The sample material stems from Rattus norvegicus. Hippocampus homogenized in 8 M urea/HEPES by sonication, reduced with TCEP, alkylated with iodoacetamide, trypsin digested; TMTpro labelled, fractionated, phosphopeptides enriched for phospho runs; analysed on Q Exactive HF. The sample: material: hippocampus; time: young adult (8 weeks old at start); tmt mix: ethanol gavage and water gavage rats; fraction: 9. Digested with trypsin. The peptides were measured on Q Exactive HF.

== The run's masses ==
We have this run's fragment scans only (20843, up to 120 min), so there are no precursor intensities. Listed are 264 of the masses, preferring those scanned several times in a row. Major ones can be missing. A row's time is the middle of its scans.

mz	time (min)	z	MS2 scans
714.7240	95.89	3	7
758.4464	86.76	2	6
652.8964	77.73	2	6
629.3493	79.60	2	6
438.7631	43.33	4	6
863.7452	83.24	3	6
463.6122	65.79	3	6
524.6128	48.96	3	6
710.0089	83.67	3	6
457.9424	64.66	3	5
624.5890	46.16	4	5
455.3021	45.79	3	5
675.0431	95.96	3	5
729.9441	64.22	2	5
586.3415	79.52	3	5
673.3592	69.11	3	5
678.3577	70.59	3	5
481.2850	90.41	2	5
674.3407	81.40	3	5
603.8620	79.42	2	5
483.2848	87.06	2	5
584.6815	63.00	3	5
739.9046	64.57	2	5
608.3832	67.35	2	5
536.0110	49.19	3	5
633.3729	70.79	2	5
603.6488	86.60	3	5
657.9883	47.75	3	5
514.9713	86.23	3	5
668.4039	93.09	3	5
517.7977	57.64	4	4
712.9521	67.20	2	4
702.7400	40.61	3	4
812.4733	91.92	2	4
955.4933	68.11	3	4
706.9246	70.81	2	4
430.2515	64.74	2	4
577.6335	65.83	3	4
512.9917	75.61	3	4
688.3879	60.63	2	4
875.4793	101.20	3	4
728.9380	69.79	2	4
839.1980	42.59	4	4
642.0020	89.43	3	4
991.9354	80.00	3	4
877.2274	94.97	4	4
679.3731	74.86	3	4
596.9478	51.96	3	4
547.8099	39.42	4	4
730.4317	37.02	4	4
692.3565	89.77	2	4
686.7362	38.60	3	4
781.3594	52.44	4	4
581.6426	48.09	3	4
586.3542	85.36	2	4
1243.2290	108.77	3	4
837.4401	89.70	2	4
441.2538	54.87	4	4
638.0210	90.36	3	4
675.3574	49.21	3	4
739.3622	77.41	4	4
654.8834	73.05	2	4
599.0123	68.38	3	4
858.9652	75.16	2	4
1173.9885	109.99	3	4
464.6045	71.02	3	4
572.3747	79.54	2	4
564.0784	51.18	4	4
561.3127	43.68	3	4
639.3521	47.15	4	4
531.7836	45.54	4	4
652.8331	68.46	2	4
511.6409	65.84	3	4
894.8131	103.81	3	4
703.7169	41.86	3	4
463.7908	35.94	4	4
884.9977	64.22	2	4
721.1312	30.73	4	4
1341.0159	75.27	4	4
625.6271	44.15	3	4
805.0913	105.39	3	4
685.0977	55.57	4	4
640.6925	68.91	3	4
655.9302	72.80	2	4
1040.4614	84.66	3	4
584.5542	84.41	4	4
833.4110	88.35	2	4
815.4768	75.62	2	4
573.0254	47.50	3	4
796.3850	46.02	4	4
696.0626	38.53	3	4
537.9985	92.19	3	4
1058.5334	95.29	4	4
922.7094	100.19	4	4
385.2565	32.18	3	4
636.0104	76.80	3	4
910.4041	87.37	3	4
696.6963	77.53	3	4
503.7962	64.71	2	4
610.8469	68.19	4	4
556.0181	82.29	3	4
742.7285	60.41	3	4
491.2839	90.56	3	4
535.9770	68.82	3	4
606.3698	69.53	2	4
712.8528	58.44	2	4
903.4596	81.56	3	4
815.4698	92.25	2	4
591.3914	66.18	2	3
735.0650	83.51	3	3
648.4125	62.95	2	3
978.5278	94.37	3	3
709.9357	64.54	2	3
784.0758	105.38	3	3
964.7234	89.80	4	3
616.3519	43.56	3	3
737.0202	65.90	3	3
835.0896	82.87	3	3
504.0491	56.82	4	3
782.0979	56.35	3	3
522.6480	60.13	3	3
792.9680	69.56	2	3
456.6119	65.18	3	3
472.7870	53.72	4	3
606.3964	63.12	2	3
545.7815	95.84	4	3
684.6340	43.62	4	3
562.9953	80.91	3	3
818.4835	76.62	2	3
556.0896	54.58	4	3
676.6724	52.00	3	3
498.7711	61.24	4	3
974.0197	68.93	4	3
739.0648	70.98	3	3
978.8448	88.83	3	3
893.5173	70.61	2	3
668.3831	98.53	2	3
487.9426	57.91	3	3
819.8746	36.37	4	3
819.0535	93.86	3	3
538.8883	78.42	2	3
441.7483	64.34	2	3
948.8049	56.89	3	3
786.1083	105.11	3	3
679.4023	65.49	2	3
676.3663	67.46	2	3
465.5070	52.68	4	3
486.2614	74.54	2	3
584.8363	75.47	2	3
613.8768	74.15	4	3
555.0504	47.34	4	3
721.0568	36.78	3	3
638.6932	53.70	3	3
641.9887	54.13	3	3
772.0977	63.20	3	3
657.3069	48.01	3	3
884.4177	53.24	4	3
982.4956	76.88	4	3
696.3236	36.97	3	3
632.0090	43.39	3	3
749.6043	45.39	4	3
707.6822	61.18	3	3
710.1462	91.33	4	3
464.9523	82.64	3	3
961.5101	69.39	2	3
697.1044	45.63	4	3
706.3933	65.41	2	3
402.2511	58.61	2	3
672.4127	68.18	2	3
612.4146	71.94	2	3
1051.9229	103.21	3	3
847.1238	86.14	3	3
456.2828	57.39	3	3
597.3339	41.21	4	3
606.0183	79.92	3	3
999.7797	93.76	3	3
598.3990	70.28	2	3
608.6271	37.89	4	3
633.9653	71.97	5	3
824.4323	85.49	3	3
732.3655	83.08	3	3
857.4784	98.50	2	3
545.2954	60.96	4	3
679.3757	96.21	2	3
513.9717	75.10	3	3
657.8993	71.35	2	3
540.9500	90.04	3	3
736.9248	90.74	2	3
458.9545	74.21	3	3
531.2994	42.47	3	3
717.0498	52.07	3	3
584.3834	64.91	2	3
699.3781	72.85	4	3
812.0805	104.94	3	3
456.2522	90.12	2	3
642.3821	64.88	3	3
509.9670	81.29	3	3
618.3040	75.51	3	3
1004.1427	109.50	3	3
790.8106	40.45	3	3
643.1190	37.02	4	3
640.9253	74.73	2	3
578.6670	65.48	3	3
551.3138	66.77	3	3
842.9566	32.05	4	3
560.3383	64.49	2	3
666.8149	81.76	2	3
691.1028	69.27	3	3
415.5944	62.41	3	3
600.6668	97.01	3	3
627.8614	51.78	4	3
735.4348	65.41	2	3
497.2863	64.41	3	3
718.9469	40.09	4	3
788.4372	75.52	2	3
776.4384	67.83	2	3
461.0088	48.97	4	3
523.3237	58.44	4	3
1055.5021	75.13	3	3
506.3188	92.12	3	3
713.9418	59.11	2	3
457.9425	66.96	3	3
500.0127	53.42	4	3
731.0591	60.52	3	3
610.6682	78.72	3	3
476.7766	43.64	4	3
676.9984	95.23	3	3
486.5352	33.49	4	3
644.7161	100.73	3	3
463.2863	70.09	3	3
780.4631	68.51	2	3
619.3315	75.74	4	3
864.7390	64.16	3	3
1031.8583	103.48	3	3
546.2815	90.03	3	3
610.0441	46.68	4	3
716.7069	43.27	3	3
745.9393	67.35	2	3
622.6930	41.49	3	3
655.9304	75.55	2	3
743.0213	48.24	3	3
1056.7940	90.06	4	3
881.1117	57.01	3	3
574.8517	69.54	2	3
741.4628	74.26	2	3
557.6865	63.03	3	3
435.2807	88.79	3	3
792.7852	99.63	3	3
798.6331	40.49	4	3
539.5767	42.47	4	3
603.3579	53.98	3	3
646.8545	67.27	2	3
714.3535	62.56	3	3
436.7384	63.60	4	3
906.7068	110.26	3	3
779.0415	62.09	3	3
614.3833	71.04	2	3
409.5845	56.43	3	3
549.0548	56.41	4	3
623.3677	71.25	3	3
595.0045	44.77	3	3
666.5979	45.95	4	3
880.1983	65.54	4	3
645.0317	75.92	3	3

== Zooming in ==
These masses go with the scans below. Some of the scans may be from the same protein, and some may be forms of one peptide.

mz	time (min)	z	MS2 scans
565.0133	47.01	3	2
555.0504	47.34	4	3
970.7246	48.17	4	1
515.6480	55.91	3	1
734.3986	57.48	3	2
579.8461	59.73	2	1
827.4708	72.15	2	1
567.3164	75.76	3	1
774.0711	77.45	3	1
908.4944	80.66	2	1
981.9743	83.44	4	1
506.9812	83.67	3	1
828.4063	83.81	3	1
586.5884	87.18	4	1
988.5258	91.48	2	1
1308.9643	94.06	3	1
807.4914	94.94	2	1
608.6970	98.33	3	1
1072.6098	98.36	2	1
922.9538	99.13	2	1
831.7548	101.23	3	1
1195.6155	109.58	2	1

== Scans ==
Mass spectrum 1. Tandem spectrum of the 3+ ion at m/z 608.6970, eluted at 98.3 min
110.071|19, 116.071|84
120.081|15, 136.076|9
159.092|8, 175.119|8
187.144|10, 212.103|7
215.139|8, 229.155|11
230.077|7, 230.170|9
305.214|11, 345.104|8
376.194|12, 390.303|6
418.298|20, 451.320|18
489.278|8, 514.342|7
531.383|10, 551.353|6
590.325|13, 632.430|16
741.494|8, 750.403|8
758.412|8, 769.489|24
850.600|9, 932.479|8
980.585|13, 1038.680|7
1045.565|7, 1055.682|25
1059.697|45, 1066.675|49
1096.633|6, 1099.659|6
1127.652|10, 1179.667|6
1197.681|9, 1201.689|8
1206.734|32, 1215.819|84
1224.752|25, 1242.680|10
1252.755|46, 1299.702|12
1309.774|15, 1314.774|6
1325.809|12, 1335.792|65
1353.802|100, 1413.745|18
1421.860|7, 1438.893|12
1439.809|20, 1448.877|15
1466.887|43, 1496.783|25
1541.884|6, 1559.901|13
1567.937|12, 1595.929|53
Peptide: [+304.2071]-IK[+304.2071]SEWTLELP [99%]
Source protein: Branched-chain-amino-acid aminotransferase, cytosolic (Bcat1, P54690)
Labelled peaks: 116.071 [y1]; 159.092 [W immonium]; 187.144 [internal TL-CO]; 215.139 [internal TL]; 229.155 [y2]; 305.214 [whole tag]; 390.303 [a1]; 418.298 [b1]; 758.412 [y6]; 850.600 [b2]; 1038.680 [a4]; 1066.675 [b4]; 1224.752 [a5]; 1252.755 [b5]; 1325.809 [a6]; 1335.792 [b6-H2O]; 1353.802 [b6]; 1438.893 [a7]; 1448.877 [b7-H2O]; 1466.887 [b7]; 1567.937 [a8]; 1595.929 [b8]

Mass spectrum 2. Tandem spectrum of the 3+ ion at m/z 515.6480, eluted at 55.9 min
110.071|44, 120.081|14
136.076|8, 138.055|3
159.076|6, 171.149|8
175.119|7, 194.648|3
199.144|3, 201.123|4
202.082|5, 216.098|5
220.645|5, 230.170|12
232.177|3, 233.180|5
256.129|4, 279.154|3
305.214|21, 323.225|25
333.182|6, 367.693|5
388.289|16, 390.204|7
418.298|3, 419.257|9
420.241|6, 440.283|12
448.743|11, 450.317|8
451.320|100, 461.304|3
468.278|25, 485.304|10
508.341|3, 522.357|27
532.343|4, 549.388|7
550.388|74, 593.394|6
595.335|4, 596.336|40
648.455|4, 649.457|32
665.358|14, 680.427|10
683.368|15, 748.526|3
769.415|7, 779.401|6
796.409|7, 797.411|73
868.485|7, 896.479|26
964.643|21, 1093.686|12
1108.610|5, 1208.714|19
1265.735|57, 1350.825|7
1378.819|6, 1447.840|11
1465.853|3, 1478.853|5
Peptide: [+304.2071]-YQSNVVVK[+304.2071] [99%]
Source protein: Noelin-2 (Olfm2, Q568Y7)
Labelled peaks: 136.076 [Y immonium]; 171.149 [internal VV-CO]; 199.144 [internal VV]; 202.082 [internal SN]; 216.098 [internal QS]; 305.214 [whole tag]; 440.283 [a1]; 451.320 [y1]; 468.278 [b1]; 550.388 [y2]; 596.336 [b2]; 649.457 [y3]; 665.358 [b3-H2O]; 683.368 [b3]; 748.526 [y4]; 769.415 [a4]; 779.401 [b4-H2O]; 797.411 [b4]; 868.485 [a5]; 896.479 [b5]

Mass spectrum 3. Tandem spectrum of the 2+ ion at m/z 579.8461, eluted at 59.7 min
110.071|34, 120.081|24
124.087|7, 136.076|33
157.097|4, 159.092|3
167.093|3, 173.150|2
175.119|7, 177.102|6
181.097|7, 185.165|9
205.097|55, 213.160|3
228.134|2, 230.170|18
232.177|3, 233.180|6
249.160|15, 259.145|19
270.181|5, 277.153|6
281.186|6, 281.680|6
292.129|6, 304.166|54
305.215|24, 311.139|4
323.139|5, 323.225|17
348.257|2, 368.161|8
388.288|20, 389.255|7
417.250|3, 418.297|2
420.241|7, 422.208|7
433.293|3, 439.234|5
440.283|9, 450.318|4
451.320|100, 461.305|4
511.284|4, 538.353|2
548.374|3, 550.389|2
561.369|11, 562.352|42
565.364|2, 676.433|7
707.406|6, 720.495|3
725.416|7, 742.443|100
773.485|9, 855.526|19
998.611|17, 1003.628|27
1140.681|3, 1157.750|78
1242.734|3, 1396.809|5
Peptide: FGVIYQK[+304.2071] [85%]
Source protein: Rap1 GTPase-activating protein (Rap1gap, A0A8I5ZN32)
Labelled peaks: 120.081 [F immonium]; 136.076 [Y immonium]; 157.097 [internal GV]; 177.102 [a2]; 185.165 [internal VI-CO]; 205.097 [b2]; 213.160 [internal VI]; 249.160 [internal IY-CO]; 270.181 [internal GVI]; 277.153 [internal IY]; 292.129 [internal YQ]; 304.166 [b3]; 305.215 [whole tag]; 389.255 [a4]; 417.250 [b4]; 451.320 [y1]; 561.369 [y2-H2O]; 562.352 [y2-NH3]; 725.416 [y3-NH3]; 742.443 [y3]; 855.526 [y4]

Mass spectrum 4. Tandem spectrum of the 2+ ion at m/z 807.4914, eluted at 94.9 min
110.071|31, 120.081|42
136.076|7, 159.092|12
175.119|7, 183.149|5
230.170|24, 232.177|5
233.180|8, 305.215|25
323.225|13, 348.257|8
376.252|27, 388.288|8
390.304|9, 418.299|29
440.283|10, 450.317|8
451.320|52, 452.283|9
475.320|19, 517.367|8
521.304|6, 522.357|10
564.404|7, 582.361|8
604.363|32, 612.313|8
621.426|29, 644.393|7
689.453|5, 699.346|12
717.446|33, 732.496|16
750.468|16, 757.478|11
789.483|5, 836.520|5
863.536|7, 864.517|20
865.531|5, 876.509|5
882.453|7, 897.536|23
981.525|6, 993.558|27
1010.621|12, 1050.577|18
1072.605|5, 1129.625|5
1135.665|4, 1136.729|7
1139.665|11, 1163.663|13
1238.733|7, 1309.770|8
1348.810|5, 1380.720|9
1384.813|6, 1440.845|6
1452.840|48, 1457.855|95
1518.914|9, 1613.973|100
Peptide: [+304.2071]-AVELFEGLK[+304.2071] [99%]
Source protein: Branched-chain-amino-acid aminotransferase, cytosolic (Bcat1, P54690)
Labelled peaks: 120.081 [F immonium]; 305.215 [whole tag]; 348.257 [a1]; 376.252 [b1]; 451.320 [y1]; 475.320 [b2]; 564.404 [y2]; 604.363 [b3]; 621.426 [y3]; 689.453 [a4]; 717.446 [b4]; 750.468 [y4]; 836.520 [a5]; 864.517 [b5]; 897.536 [y5]; 993.558 [b6]; 1010.621 [y6]; 1050.577 [b7]; 1135.665 [a8]; 1139.665 [y7]; 1163.663 [b8]; 1238.733 [y8]; 1613.973 [precursor]

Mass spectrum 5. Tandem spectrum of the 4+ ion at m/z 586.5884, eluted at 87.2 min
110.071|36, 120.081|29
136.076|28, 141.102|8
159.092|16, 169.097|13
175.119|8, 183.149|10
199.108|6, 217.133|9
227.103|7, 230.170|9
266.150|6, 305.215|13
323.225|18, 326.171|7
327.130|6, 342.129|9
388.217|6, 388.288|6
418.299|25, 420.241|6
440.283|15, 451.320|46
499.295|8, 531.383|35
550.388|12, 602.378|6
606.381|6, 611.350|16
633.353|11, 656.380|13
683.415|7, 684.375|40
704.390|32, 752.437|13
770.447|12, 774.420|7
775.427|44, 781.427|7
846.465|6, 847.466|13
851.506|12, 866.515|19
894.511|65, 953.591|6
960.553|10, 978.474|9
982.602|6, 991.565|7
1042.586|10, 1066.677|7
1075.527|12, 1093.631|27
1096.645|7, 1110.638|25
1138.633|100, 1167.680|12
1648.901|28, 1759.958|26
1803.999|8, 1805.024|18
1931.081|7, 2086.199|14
Peptide: [+304.2071]-GHIASVLNAWPEDVVK[+304.2071] [99%]
Source protein: NADP-dependent malic enzyme (Me1, P13697)
Labelled peaks: 110.071 [H immonium]; 159.092 [W immonium]; 305.215 [whole tag]; 451.320 [y1]; 499.295 [b2]; 550.388 [y2]; 683.415 [b4]; 752.437 [b5-H2O]; 770.447 [b5]; 781.427 [b12-H2O^2]; 851.506 [b6-H2O]; 982.602 [b7]; 1096.645 [b8]; 1167.680 [b9]

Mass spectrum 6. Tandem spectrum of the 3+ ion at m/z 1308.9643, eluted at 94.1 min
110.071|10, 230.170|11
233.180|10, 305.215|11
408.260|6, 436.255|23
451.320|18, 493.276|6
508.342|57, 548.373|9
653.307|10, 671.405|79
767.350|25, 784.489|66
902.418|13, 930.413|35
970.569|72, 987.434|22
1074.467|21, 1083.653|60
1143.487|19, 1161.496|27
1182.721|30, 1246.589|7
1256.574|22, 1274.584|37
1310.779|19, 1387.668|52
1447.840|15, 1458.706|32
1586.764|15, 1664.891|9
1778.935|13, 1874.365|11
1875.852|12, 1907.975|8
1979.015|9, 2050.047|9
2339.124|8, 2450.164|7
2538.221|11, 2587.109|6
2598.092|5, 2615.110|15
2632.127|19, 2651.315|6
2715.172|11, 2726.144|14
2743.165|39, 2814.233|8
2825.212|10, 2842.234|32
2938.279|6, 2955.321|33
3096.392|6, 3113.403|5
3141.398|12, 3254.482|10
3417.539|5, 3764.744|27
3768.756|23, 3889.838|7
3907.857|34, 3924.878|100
Peptide: [+304.2071]-MGC[+57.0215]NYGSSLLAQC[+57.0215]EAAENGC[+57.0215]HQVLWLYGK[+304.2071] [99%]
Source protein: Branched-chain-amino-acid aminotransferase, cytosolic (Bcat1, P54690)
Labelled peaks: 110.071 [H immonium]; 305.215 [whole tag]; 408.260 [a1]; 436.255 [b1]; 451.320 [y1]; 493.276 [b2]; 508.342 [y2]; 653.307 [b3]; 671.405 [y3]; 767.350 [b4]; 784.489 [y4]; 902.418 [a5]; 930.413 [b5]; 970.569 [y5]; 987.434 [b6]; 1074.467 [b7]; 1083.653 [y6]; 1143.487 [b8-H2O]; 1161.496 [b8]; 1182.721 [y7]; 1246.589 [a9]; 1256.574 [b9-H2O]; 1274.584 [b9]; 1310.779 [y8]; 1387.668 [b10]; 1447.840 [y9]; 1458.706 [b11]; 1586.764 [b12]; 1664.891 [y11]; 1778.935 [y12]; 1875.852 [b14]; 1907.975 [y13]; 1979.015 [y14]; 2050.047 [y15]; 2339.124 [y17]; 2450.164 [y18-NH3]; 2538.221 [y19]; 2587.109 [a21]; 2598.092 [b21-NH3]; 2615.110 [b21]; 2651.315 [y20]; 2715.172 [a22]; 2726.144 [b22-NH3]; 2743.165 [b22]; 2814.233 [a23]; 2825.212 [b23-NH3]; 2842.234 [b23]; 2938.279 [b24-NH3]; 2955.321 [b24]; 3113.403 [a25]; 3141.398 [b25]; 3254.482 [b26]; 3417.539 [b27]; 3924.878 [precursor]

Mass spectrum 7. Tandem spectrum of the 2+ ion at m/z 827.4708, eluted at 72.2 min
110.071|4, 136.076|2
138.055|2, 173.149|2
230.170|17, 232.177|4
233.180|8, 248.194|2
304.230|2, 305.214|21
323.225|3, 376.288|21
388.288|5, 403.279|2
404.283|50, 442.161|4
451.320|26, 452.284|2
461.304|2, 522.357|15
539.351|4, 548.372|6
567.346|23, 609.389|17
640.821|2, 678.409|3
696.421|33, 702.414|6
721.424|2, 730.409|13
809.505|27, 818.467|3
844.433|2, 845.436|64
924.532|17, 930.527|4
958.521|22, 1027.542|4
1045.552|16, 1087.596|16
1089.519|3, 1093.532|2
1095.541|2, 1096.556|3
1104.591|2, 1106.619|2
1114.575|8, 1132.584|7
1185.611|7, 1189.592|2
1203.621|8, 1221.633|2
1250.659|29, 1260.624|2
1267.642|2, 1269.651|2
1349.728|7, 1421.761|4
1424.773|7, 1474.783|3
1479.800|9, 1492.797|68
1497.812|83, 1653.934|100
Peptide: [+304.2071]-VYYDISSAK[+304.2071] [99%]
Source protein: Rho-associated protein kinase 2 (Rock2, Q62868)
Labelled peaks: 136.076 [Y immonium]; 305.214 [whole tag]; 376.288 [a1]; 404.283 [b1]; 442.161 [internal YYD]; 451.320 [y1]; 522.357 [y2]; 539.351 [a2]; 567.346 [b2]; 609.389 [y3]; 678.409 [y4-H2O]; 696.421 [y4]; 702.414 [a3]; 730.409 [b3]; 809.505 [y5]; 818.467 [precursor-H2O^2]; 845.436 [b4]; 924.532 [y6]; 930.527 [a5]; 958.521 [b5]; 1027.542 [b6-H2O]; 1045.552 [b6]; 1087.596 [y7]; 1104.591 [a7]; 1114.575 [b7-H2O]; 1132.584 [b7]; 1185.611 [b8-H2O]; 1203.621 [b8]; 1250.659 [y8]; 1653.934 [precursor]

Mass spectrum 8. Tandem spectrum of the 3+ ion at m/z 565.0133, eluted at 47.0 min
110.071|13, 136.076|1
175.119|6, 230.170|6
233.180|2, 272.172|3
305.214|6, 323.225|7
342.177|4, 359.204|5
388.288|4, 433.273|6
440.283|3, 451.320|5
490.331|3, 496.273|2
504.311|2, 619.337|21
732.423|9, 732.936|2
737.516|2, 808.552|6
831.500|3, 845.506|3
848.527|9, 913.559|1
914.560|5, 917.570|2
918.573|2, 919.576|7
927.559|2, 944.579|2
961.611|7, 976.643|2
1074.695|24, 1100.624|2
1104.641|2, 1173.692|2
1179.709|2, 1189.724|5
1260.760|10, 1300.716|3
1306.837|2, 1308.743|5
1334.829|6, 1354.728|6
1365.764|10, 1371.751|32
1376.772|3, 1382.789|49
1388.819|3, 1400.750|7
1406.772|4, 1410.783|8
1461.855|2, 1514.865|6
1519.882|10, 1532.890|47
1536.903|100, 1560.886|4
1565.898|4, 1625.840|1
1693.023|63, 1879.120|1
Peptide: [+304.2071]-QADIIGK[+304.2071]PSR [99%]
Source protein: Glycerol-3-phosphate phosphatase (Pgp, D3ZDK7)
Labelled peaks: 175.119 [y1]; 305.214 [whole tag]; 342.177 [y3-NH3]; 359.204 [y3]; 433.273 [b1]; 504.311 [b2]; 619.337 [b3]; 732.423 [b4]; 831.500 [y5-NH3]; 845.506 [b5]; 848.527 [y5]; 944.579 [y6-NH3]; 961.611 [y6]; 1074.695 [y7]; 1189.724 [y8]; 1260.760 [y9]; 1306.837 [a7]; 1334.829 [b7]; 1693.023 [precursor]

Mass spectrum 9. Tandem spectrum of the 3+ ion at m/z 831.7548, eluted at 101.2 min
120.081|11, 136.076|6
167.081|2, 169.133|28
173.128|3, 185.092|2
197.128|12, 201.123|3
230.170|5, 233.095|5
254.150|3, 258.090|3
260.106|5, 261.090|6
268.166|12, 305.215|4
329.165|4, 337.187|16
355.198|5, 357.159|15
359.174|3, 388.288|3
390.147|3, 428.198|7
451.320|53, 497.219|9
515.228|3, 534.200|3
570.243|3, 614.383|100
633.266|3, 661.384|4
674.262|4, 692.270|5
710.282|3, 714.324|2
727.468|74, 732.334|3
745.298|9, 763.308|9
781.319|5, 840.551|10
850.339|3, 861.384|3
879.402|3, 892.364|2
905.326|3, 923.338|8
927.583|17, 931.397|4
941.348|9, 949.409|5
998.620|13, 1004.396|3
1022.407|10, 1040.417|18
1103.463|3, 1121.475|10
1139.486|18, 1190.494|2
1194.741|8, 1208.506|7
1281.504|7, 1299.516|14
Peptide: EMFGSGTAC[+57.0215]VVC[+57.0215]PVASILYK[+304.2071] [99%]
Source protein: Branched-chain-amino-acid aminotransferase, cytosolic (Bcat1, P54690)
Labelled peaks: 120.081 [F immonium]; 136.076 [Y immonium]; 169.133 [internal PV-CO]; 173.128 [internal SI-CO]; 197.128 [internal PV]; 201.123 [internal SI]; 233.095 [a2]; 258.090 [internal C[+57.0215]P]; 260.106 [internal C[+57.0215]V]; 261.090 [b2]; 268.166 [internal PVA]; 305.215 [whole tag]; 355.198 [internal PVAS]; 357.159 [internal VC[+57.0215]P]; 359.174 [internal C[+57.0215]VV]; 390.147 [b3-H2O]; 428.198 [internal C[+57.0215]PVA]; 451.320 [y1]; 534.200 [b5-H2O]; 614.383 [y2]; 692.270 [b7-H2O]; 710.282 [b7]; 727.468 [y3]; 763.308 [b8-H2O]; 781.319 [b8]; 840.551 [y4]; 923.338 [b9-H2O]; 927.583 [y5]; 941.348 [b9]; 998.620 [y6]; 1022.407 [b10-H2O]; 1040.417 [b10]; 1121.475 [b11-H2O]; 1139.486 [b11]; 1194.741 [y8]; 1281.504 [b12-H2O]; 1299.516 [b12]

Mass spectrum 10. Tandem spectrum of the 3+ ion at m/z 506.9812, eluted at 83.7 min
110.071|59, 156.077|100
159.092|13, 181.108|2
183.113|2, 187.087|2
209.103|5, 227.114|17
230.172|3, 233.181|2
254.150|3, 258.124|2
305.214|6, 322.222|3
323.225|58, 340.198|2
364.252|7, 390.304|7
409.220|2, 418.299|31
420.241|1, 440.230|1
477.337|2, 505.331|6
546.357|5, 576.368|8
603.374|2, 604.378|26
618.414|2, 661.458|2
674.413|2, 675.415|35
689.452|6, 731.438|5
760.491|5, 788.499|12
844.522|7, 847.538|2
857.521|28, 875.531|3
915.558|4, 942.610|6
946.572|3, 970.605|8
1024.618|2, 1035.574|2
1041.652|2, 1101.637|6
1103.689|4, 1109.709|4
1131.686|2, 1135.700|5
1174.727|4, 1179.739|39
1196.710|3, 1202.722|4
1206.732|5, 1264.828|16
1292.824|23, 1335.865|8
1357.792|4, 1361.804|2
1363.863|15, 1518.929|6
Peptide: unknown

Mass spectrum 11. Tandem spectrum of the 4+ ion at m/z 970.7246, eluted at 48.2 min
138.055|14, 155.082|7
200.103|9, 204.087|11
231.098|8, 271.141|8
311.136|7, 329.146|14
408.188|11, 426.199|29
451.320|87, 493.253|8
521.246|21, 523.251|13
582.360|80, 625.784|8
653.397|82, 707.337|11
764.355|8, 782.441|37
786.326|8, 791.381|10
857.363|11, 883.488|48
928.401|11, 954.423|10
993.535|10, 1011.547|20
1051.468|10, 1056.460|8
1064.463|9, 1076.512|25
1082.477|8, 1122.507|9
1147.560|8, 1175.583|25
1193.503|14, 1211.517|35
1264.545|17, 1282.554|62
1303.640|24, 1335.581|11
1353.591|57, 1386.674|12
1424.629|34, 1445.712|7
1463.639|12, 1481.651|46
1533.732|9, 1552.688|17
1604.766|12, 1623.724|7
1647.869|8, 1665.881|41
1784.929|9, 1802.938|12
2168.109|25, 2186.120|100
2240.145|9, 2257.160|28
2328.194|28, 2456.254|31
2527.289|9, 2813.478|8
Peptide: SSGPPPPSGSSGSEAAAGAAAPASQHPATGTGAVQTEAMK[+304.2071] [99%]
Source protein: Caprin-1 (Caprin1, Q5M9G3)
Labelled peaks: 155.082 [internal GP]; 200.103 [internal AAG]; 231.098 [internal TE]; 271.141 [internal AAAG]; 311.136 [b4-H2O]; 329.146 [b4]; 408.188 [b5-H2O]; 426.199 [b5]; 451.320 [y1]; 521.246 [internal PASQH]; 523.251 [b6]; 582.360 [y2]; 653.397 [y3]; 707.337 [b8]; 764.355 [b9]; 782.441 [y4]; 883.488 [y5]; 993.535 [y6-H2O]; 1011.547 [y6]; 1064.463 [b13-H2O]; 1082.477 [b13]; 1193.503 [b14-H2O]; 1211.517 [b14]; 1264.545 [b15-H2O]; 1282.554 [b15]; 1335.581 [b16-H2O]; 1353.591 [b16]; 1424.629 [b17]; 1463.639 [b18-H2O]; 1481.651 [b18]; 1552.688 [b19]; 1623.724 [b20]; 1647.869 [y14-H2O]; 1665.881 [y14]; 1784.929 [y15-H2O]; 1802.938 [y15]; 2168.109 [y19-H2O]; 2186.120 [y19]; 2240.145 [y20-NH3]; 2257.160 [y20]; 2328.194 [y21]; 2456.254 [y23]; 2527.289 [y24]

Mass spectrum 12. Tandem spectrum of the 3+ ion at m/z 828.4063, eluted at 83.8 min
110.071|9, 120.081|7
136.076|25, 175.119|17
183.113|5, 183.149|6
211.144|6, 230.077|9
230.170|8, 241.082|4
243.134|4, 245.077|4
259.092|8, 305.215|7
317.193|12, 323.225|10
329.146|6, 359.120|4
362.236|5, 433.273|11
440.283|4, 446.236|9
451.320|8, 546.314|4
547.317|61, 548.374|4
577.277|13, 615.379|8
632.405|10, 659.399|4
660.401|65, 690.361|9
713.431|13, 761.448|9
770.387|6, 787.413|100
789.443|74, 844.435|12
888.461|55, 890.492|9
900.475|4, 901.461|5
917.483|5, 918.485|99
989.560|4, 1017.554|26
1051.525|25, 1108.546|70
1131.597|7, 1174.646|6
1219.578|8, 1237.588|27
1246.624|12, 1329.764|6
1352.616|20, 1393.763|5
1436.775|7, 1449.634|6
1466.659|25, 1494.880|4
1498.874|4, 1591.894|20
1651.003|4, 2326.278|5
Peptide: [+304.2071]-GANLEEVNDEGYTPLMEAAR [99%]
Source protein: K Homology domain-containing protein (Ankhd1, A0ABK0LAD1)
Labelled peaks: 136.076 [Y immonium]; 175.119 [y1]; 183.149 [internal PL-CO]; 211.144 [internal PL]; 230.077 [internal ND]; 241.082 [internal EE-H2O]; 243.134 [internal LE]; 245.077 [internal DE]; 259.092 [internal EE]; 305.215 [whole tag]; 317.193 [y3]; 329.146 [internal VND]; 359.120 [internal NDE]; 362.236 [b1]; 433.273 [b2]; 446.236 [y4]; 547.317 [b3]; 577.277 [y5]; 632.405 [a4]; 660.401 [b4]; 690.361 [y6]; 761.448 [a5]; 770.387 [y7-NH3]; 787.413 [y7]; 789.443 [b5]; 888.461 [y8]; 890.492 [a6]; 900.475 [b6-H2O]; 901.461 [b6-NH3]; 918.485 [b6]; 989.560 [a7]; 1017.554 [b7]; 1051.525 [y9]; 1108.546 [y10]; 1131.597 [b8]; 1219.578 [y11-H2O]; 1237.588 [y11]; 1246.624 [b9]; 1352.616 [y12]; 1449.634 [y13-NH3]; 1466.659 [y13]

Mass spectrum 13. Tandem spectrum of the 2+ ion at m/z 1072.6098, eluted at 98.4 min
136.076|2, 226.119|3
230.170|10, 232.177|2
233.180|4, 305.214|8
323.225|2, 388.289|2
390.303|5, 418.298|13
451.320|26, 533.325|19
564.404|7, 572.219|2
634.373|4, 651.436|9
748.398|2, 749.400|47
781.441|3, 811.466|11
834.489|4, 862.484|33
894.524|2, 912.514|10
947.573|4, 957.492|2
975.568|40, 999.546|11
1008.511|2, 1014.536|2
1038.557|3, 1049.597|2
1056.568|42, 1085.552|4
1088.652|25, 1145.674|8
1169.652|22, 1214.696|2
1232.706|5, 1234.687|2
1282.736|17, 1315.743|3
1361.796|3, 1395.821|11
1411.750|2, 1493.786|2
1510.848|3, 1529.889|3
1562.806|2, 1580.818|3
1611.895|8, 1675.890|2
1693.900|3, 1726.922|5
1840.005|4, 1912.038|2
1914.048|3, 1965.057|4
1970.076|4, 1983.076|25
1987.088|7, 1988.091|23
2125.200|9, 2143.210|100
Peptide: [+304.2071]-LDTDILLGSTC[+57.0215]SLK[+304.2071] [99%]
Source protein: Glycerol-3-phosphate phosphatase (Pgp, D3ZDK7)
Labelled peaks: 305.214 [whole tag]; 390.303 [a1]; 418.298 [b1]; 451.320 [y1]; 533.325 [b2]; 564.404 [y2]; 634.373 [b3]; 651.436 [y3]; 749.400 [b4]; 811.466 [y4]; 834.489 [a5]; 862.484 [b5]; 912.514 [y5]; 947.573 [a6]; 975.568 [b6]; 999.546 [y6]; 1038.557 [y7-H2O]; 1056.568 [y7]; 1088.652 [b7]; 1145.674 [b8]; 1169.652 [y8]; 1214.696 [b9-H2O]; 1232.706 [b9]; 1282.736 [y9]; 1315.743 [b10-H2O]; 1395.821 [y10]; 1493.786 [b11]; 1510.848 [y11]; 1562.806 [b12-H2O]; 1580.818 [b12]; 1611.895 [y12]; 1675.890 [b13-H2O]; 1693.900 [b13]; 1726.922 [y13]

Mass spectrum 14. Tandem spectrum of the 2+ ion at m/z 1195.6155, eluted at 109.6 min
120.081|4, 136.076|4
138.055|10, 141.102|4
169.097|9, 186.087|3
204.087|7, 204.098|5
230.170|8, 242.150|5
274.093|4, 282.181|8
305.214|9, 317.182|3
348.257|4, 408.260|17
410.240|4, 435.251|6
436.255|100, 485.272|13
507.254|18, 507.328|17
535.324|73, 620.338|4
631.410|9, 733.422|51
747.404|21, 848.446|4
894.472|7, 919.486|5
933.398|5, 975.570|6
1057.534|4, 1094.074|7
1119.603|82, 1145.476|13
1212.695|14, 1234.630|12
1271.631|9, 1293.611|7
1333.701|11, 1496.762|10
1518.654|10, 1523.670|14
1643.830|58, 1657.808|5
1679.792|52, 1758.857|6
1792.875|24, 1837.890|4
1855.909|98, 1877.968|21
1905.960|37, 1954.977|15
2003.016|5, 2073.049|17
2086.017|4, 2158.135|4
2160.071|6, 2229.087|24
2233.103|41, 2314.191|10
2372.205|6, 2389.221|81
Peptide: [+304.2071]-MVPDFYVDSIADLLPALQG with a sodium ion in place of a proton (+21.982 Da) (unlocalised) [90%]
Source protein: Glycerol-3-phosphate phosphatase (Pgp, D3ZDK7)
Labelled peaks: 120.081 [F immonium]; 136.076 [Y immonium]; 141.102 [internal PA-CO]; 169.097 [internal PA]; 186.087 [y2-H2O]; 204.098 [y2]; 242.150 [internal LQ]; 282.181 [internal LPA]; 305.214 [whole tag]; 317.182 [y3]; 408.260 [a1]; 410.240 [internal PALQ]; 436.255 [b1]; 485.272 [y5]; 507.328 [a2]; 535.324 [b2]; 747.404 [b4]; 848.446 [y8]; 894.472 [b5]; 919.486 [y9]; 1057.534 [b6]; 1119.603 [y11]; 1234.630 [y12]; 1271.631 [b8]; 1333.701 [y13]; 1496.762 [y14]; 1643.830 [y15]; 1679.792 [b12]; 1758.857 [y16]; 1792.875 [b13]; 1837.890 [y17-H2O]; 1855.909 [y17]; 1877.968 [a14]; 1905.960 [b14]; 1954.977 [y18]; 2003.016 [b15]

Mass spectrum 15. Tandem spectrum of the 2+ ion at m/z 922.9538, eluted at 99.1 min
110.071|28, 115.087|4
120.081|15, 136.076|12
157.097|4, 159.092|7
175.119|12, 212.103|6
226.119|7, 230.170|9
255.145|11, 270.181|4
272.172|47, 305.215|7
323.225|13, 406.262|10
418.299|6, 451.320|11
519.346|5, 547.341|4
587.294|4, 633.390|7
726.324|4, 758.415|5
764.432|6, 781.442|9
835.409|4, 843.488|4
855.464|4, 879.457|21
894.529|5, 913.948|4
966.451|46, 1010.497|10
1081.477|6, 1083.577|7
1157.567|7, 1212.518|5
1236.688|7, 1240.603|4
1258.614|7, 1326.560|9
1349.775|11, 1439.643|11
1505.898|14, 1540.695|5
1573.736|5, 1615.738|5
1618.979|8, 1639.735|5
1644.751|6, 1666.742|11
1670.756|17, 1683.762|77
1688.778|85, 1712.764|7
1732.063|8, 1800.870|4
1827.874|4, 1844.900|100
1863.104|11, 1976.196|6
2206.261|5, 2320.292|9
Peptide: [+304.2071]-TLNMDMFTWEPR [99%]
Source protein: EGF-like repeat and discoidin I-like domain-containing protein 3 (Edil3, A6I4M7)
Labelled peaks: 120.081 [F immonium]; 159.092 [W immonium]; 175.119 [y1]; 255.145 [y2-NH3]; 272.172 [y2]; 305.215 [whole tag]; 406.262 [b1]; 519.346 [b2]; 587.294 [y4]; 633.390 [b3]; 764.432 [b4]; 835.409 [y6]; 879.457 [b5]; 913.948 [precursor-H2O^2]; 966.451 [y7]; 1010.497 [b6]; 1081.477 [y8]; 1157.567 [b7]; 1212.518 [y9]; 1240.603 [b8-H2O]; 1258.614 [b8]; 1326.560 [y10]; 1439.643 [y11]; 1573.736 [b10]; 1844.900 [precursor]

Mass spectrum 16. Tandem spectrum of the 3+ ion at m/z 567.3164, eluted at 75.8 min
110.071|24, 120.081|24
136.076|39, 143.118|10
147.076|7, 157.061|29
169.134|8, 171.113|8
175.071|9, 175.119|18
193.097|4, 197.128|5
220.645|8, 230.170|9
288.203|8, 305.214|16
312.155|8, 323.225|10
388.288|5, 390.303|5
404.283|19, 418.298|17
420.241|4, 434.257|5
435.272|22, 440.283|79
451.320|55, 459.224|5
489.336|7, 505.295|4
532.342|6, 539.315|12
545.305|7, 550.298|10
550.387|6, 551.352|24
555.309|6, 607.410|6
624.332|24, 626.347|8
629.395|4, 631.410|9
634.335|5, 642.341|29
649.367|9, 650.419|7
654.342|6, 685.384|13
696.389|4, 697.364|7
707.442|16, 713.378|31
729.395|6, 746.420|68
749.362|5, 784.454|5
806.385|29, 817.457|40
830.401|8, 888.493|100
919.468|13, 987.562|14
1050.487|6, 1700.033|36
Peptide: [+304.2071]-SSYAVAAPVDFLR [99%]
Source protein: Membrane-associated phosphatidylinositol transfer protein 1 (Pitpnm1, Q5U2N3)
Labelled peaks: 120.081 [F immonium]; 136.076 [Y immonium]; 143.118 [internal AV-CO]; 169.134 [internal PV-CO]; 171.113 [internal AV]; 175.119 [y1]; 197.128 [internal PV]; 288.203 [y2]; 305.214 [whole tag]; 312.155 [internal PVD]; 435.272 [y3]; 459.224 [internal PVDF]; 550.298 [y4]; 624.332 [b3-H2O]; 642.341 [b3]; 649.367 [y5]; 685.384 [a4]; 713.378 [b4]; 729.395 [y6-NH3]; 746.420 [y6]; 817.457 [y7]; 888.493 [y8]; 987.562 [y9]

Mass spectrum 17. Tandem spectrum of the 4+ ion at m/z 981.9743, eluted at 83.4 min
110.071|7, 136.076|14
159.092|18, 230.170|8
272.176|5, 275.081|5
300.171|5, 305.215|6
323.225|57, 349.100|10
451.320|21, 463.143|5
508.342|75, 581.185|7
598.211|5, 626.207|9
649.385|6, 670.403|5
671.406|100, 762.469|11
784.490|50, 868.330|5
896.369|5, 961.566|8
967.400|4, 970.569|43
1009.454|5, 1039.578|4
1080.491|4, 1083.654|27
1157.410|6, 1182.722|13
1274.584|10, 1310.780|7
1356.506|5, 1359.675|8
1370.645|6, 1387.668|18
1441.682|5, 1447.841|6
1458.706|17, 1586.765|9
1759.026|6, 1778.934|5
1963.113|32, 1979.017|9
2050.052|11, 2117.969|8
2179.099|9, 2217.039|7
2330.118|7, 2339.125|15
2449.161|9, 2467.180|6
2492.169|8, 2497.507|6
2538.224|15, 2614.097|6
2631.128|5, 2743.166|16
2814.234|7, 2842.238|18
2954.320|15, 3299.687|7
Same neutral mass as scan 6, at another charge, but 11 min earlier. The peaks in common include scan 6's y7, y8, y9, y12, y14, y15, y17 and y19.
Peptide: [+304.2071]-MGC[+57.0215]NYGSSLLAQC[+57.0215]EAAENGC[+57.0215]HQVLWLYGK[+304.2071] [99%]
Source protein: Branched-chain-amino-acid aminotransferase, cytosolic (Bcat1, P54690)
Labelled peaks: 110.071 [H immonium]; 136.076 [Y immonium]; 159.092 [W immonium]; 272.176 [internal LW-CO]; 275.081 [internal C[+57.0215]N]; 300.171 [internal LW]; 305.215 [whole tag]; 451.320 [y1]; 508.342 [y2]; 671.406 [y3]; 784.490 [y4]; 970.569 [y5]; 1083.654 [y6]; 1182.722 [y7]; 1274.584 [b9]; 1310.780 [y8]; 1359.675 [a10]; 1370.645 [b10-NH3]; 1387.668 [b10]; 1441.682 [b11-NH3]; 1447.841 [y9]; 1458.706 [b11]; 1586.765 [b12]; 1778.934 [y12]; 1979.017 [y14]; 2050.052 [y15]; 2179.099 [y16]; 2339.125 [y17]; 2449.161 [y18-H2O]; 2467.180 [y18]; 2538.224 [y19]; 2743.166 [b22]; 2814.234 [a23]; 2842.238 [b23]

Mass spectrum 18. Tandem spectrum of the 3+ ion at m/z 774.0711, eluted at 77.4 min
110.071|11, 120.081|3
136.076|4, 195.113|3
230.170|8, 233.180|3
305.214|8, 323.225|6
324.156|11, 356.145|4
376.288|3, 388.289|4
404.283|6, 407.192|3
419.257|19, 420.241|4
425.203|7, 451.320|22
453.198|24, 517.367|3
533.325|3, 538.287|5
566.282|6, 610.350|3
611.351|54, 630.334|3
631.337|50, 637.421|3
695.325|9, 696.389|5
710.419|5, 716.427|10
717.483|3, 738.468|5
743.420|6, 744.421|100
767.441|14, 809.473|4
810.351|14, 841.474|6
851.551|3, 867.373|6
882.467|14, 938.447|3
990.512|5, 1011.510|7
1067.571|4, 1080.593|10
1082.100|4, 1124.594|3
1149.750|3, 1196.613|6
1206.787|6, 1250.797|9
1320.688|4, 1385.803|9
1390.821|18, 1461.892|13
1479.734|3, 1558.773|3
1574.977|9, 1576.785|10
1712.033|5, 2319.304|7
Peptide: [+304.2071]-NPDLPPEELEDGVC[+57.0215]K[+304.2071] [99%]
Source protein: Diacylglycerol kinase iota (Dgki, F1MAB7)
Labelled peaks: 195.113 [internal PP]; 305.214 [whole tag]; 324.156 [internal PPE]; 356.145 [internal PEE]; 419.257 [b1]; 451.320 [y1]; 453.198 [internal PPEE]; 566.282 [internal PPEEL]; 611.351 [y2]; 631.337 [b3]; 695.325 [internal PPEELE]; 710.419 [y3]; 716.427 [a4]; 744.421 [b4]; 767.441 [y4]; 841.474 [b5]; 882.467 [y5]; 1011.510 [y6]; 1067.571 [b7]; 1124.594 [y7]; 1196.613 [b8]; 1479.734 [y10]; 1558.773 [y11-H2O]; 1576.785 [y11]

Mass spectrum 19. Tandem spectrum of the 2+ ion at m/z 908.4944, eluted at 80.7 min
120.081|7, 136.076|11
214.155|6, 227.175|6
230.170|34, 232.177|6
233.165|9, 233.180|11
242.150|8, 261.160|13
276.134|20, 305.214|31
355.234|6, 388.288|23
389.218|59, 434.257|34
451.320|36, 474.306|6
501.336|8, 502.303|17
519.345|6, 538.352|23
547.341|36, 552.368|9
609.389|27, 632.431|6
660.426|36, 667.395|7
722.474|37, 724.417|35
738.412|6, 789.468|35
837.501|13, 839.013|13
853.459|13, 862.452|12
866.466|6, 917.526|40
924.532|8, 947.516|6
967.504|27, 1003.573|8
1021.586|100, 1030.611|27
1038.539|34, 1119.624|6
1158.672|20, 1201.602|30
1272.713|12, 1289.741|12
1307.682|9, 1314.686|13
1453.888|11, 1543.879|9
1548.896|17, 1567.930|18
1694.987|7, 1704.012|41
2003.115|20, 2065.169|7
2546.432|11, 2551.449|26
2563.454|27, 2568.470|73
Peptide: IFQILYANEGESK[+304.2071] [99%]
Source protein: Rho-associated protein kinase 2 (Rock2, Q62868)
Labelled peaks: 120.081 [F immonium]; 136.076 [Y immonium]; 233.165 [a2]; 261.160 [b2]; 305.214 [whole tag]; 355.234 [internal QIL]; 389.218 [b3]; 451.320 [y1]; 474.306 [a4]; 502.303 [b4]; 538.352 [y2]; 667.395 [y3]; 724.417 [y4]; 853.459 [y5]; 967.504 [y6]; 1038.539 [y7]; 1201.602 [y8]; 1314.686 [y9]

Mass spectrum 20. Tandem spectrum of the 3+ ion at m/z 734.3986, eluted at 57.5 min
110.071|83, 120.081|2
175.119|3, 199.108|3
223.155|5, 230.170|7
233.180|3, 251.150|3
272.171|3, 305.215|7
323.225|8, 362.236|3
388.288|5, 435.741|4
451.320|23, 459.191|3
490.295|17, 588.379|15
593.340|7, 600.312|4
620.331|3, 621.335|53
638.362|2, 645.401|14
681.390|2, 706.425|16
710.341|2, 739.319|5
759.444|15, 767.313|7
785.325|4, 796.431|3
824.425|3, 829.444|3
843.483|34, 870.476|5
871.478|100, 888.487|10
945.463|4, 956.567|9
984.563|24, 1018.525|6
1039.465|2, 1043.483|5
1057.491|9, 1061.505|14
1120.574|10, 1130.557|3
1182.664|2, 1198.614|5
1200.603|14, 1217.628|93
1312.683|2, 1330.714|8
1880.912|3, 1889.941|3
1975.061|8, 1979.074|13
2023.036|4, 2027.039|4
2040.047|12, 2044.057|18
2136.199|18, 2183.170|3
Peptide: [+304.2071]-GQMLHIPTMENGHK[+304.2071] [99%]
Source protein: Branched-chain-amino-acid aminotransferase, cytosolic (Bcat1, P54690)
Labelled peaks: 110.071 [H immonium]; 199.108 [internal PT]; 223.155 [internal LH-CO]; 251.150 [internal LH]; 305.215 [whole tag]; 362.236 [b1]; 435.741 [y5-H2O^2]; 451.320 [y1]; 459.191 [internal PTME]; 490.295 [b2]; 588.379 [y2]; 593.340 [a3]; 600.312 [y8-H2O^2]; 621.335 [b3]; 645.401 [y3]; 759.444 [y4]; 843.483 [a5]; 870.476 [y5-H2O]; 871.478 [b5]; 888.487 [y5]; 956.567 [a6]; 984.563 [b6]; 1120.574 [y7]; 1182.664 [b8]; 1200.603 [y8-NH3]; 1217.628 [y8]; 1330.714 [y9]

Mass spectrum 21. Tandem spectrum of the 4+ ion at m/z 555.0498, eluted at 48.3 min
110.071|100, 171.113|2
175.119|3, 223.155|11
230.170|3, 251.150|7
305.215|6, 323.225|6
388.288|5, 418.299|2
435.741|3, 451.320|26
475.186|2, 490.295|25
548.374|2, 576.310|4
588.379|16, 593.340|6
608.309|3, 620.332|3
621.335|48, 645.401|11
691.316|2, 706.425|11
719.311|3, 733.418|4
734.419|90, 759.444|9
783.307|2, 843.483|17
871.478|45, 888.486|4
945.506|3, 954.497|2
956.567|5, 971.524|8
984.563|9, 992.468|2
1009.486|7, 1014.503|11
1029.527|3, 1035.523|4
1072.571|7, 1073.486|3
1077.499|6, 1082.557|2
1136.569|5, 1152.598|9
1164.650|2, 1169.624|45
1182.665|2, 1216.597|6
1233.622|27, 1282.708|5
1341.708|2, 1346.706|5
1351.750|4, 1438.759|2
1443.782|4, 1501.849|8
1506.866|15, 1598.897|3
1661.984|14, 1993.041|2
Compared with scan 20, the neutral mass is about 16.00 Da heavier. Recurring here: scan 20's b5, b6, b8, y1, y2, y3, y4 and y5. Shifted by that mass: scan 20's y7 to 1136.569, y8 to 1233.622, y9 to 1346.706.
Peptide: [+304.2071]-GQMLHIPTM[+15.9949]ENGHK[+304.2071] [99%]
Source protein: Branched-chain-amino-acid aminotransferase, cytosolic (Bcat1, P54690)
Labelled peaks: 110.071 [H immonium]; 223.155 [internal LH-CO]; 251.150 [internal LH]; 305.215 [whole tag]; 435.741 [y5-H2O^2]; 451.320 [y1]; 475.186 [internal PTM[+15.9949]E]; 490.295 [b2]; 588.379 [y2]; 593.340 [a3]; 608.309 [y8-H2O^2]; 621.335 [b3]; 645.401 [y3]; 706.425 [a4]; 734.419 [b4]; 759.444 [y4]; 843.483 [a5]; 871.478 [b5]; 888.486 [y5]; 956.567 [a6]; 971.524 [y6-CH4SO]; 984.563 [b6]; 1035.523 [y6]; 1072.571 [y7-CH4SO]; 1136.569 [y7]; 1164.650 [b8-H2O]; 1169.624 [y8-CH4SO]; 1182.665 [b8]; 1216.597 [y8-NH3]; 1233.622 [y8]; 1282.708 [y9-CH4SO]; 1346.706 [y9]

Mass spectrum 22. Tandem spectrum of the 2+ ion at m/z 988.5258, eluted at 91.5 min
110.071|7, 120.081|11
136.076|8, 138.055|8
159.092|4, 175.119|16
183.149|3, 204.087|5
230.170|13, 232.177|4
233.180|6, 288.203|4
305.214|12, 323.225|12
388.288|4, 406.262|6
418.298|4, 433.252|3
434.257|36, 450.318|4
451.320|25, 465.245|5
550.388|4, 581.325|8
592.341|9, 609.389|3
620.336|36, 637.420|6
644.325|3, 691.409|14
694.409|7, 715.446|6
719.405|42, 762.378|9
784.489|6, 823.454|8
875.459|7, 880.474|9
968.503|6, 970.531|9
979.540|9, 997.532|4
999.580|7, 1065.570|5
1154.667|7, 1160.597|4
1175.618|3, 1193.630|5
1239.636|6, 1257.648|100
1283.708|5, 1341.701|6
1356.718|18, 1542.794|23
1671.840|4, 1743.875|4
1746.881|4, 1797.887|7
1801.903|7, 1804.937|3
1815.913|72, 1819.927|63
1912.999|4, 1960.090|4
Peptide: [+304.2071]-EWVPYSTSASLYIR [99%]
Source protein: Branched-chain-amino-acid aminotransferase, cytosolic (Bcat1, P54690)
Labelled peaks: 136.076 [Y immonium]; 159.092 [W immonium]; 175.119 [y1]; 288.203 [y2]; 305.214 [whole tag]; 406.262 [a1]; 433.252 [y3-H2O]; 434.257 [b1]; 592.341 [a2]; 620.336 [b2]; 691.409 [a3]; 719.405 [b3]; 997.532 [y9]; 1160.597 [y10]; 1239.636 [y11-H2O]; 1257.648 [y11]; 1356.718 [y12]; 1542.794 [y13]

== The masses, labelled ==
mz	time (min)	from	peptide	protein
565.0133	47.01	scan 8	[+304.2071]-QADIIGK[+304.2071]PSR	Pgp
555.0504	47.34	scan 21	[+304.2071]-GQMLHIPTM[+15.9949]ENGHK[+304.2071]	Bcat1
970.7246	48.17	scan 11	SSGPPPPSGSSGSEAAAGAAAPASQHPATGTGAVQTEAMK[+304.2071]	Caprin1
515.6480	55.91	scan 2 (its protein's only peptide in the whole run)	[+304.2071]-YQSNVVVK[+304.2071]	Olfm2 (rests on one peptide)
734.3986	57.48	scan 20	[+304.2071]-GQMLHIPTMENGHK[+304.2071]	Bcat1
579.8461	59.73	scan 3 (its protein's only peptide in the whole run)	FGVIYQK[+304.2071]	Rap1gap (rests on one peptide)
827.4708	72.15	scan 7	[+304.2071]-VYYDISSAK[+304.2071]	Rock2
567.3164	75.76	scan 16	[+304.2071]-SSYAVAAPVDFLR	Pitpnm1
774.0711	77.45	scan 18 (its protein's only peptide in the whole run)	[+304.2071]-NPDLPPEELEDGVC[+57.0215]K[+304.2071]	Dgki (rests on one peptide)
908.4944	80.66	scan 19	IFQILYANEGESK[+304.2071]	Rock2
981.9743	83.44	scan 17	[+304.2071]-MGC[+57.0215]NYGSSLLAQC[+57.0215]EAAENGC[+57.0215]HQVLWLYGK[+304.2071]	Bcat1
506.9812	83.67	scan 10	not assigned	-
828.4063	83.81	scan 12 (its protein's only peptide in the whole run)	[+304.2071]-GANLEEVNDEGYTPLMEAAR	Ankhd1 (rests on one peptide)
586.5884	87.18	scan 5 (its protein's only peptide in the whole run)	[+304.2071]-GHIASVLNAWPEDVVK[+304.2071]	Me1 (rests on one peptide)
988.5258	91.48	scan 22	[+304.2071]-EWVPYSTSASLYIR	Bcat1
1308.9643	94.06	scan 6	[+304.2071]-MGC[+57.0215]NYGSSLLAQC[+57.0215]EAAENGC[+57.0215]HQVLWLYGK[+304.2071]	Bcat1
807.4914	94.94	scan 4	[+304.2071]-AVELFEGLK[+304.2071]	Bcat1
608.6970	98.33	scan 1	[+304.2071]-IK[+304.2071]SEWTLELP	Bcat1
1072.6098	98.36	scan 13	[+304.2071]-LDTDILLGSTC[+57.0215]SLK[+304.2071]	Pgp
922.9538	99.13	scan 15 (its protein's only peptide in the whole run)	[+304.2071]-TLNMDMFTWEPR	Edil3 (rests on one peptide)
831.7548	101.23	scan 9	EMFGSGTAC[+57.0215]VVC[+57.0215]PVASILYK[+304.2071]	Bcat1
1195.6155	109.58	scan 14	[+304.2071]-MVPDFYVDSIADLLPALQG with a sodium ion in place of a proton (+21.982 Da) (unlocalised)	Pgp

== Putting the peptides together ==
- Scans 1, 4, 6, 9, 17, 20, 21 and 22: 6 peptides of Branched-chain-amino-acid aminotransferase, cytosolic (Bcat1, P54690). These scans cover residues 116-124, 175-188, 248-276, 352-385 and 402-411 of its 411 residues.
- Scans 7 and 19: 2 peptides of Rho-associated protein kinase 2 (Rock2, Q62868). These scans cover residues 1227-1239 and 1317-1325 of its 1388 residues.
- Scans 8, 13 and 14: 3 peptides of Glycerol-3-phosphate phosphatase (Pgp, D3ZDK7). These scans cover residues 229-238, 262-275 and 303-321 of its 321 residues.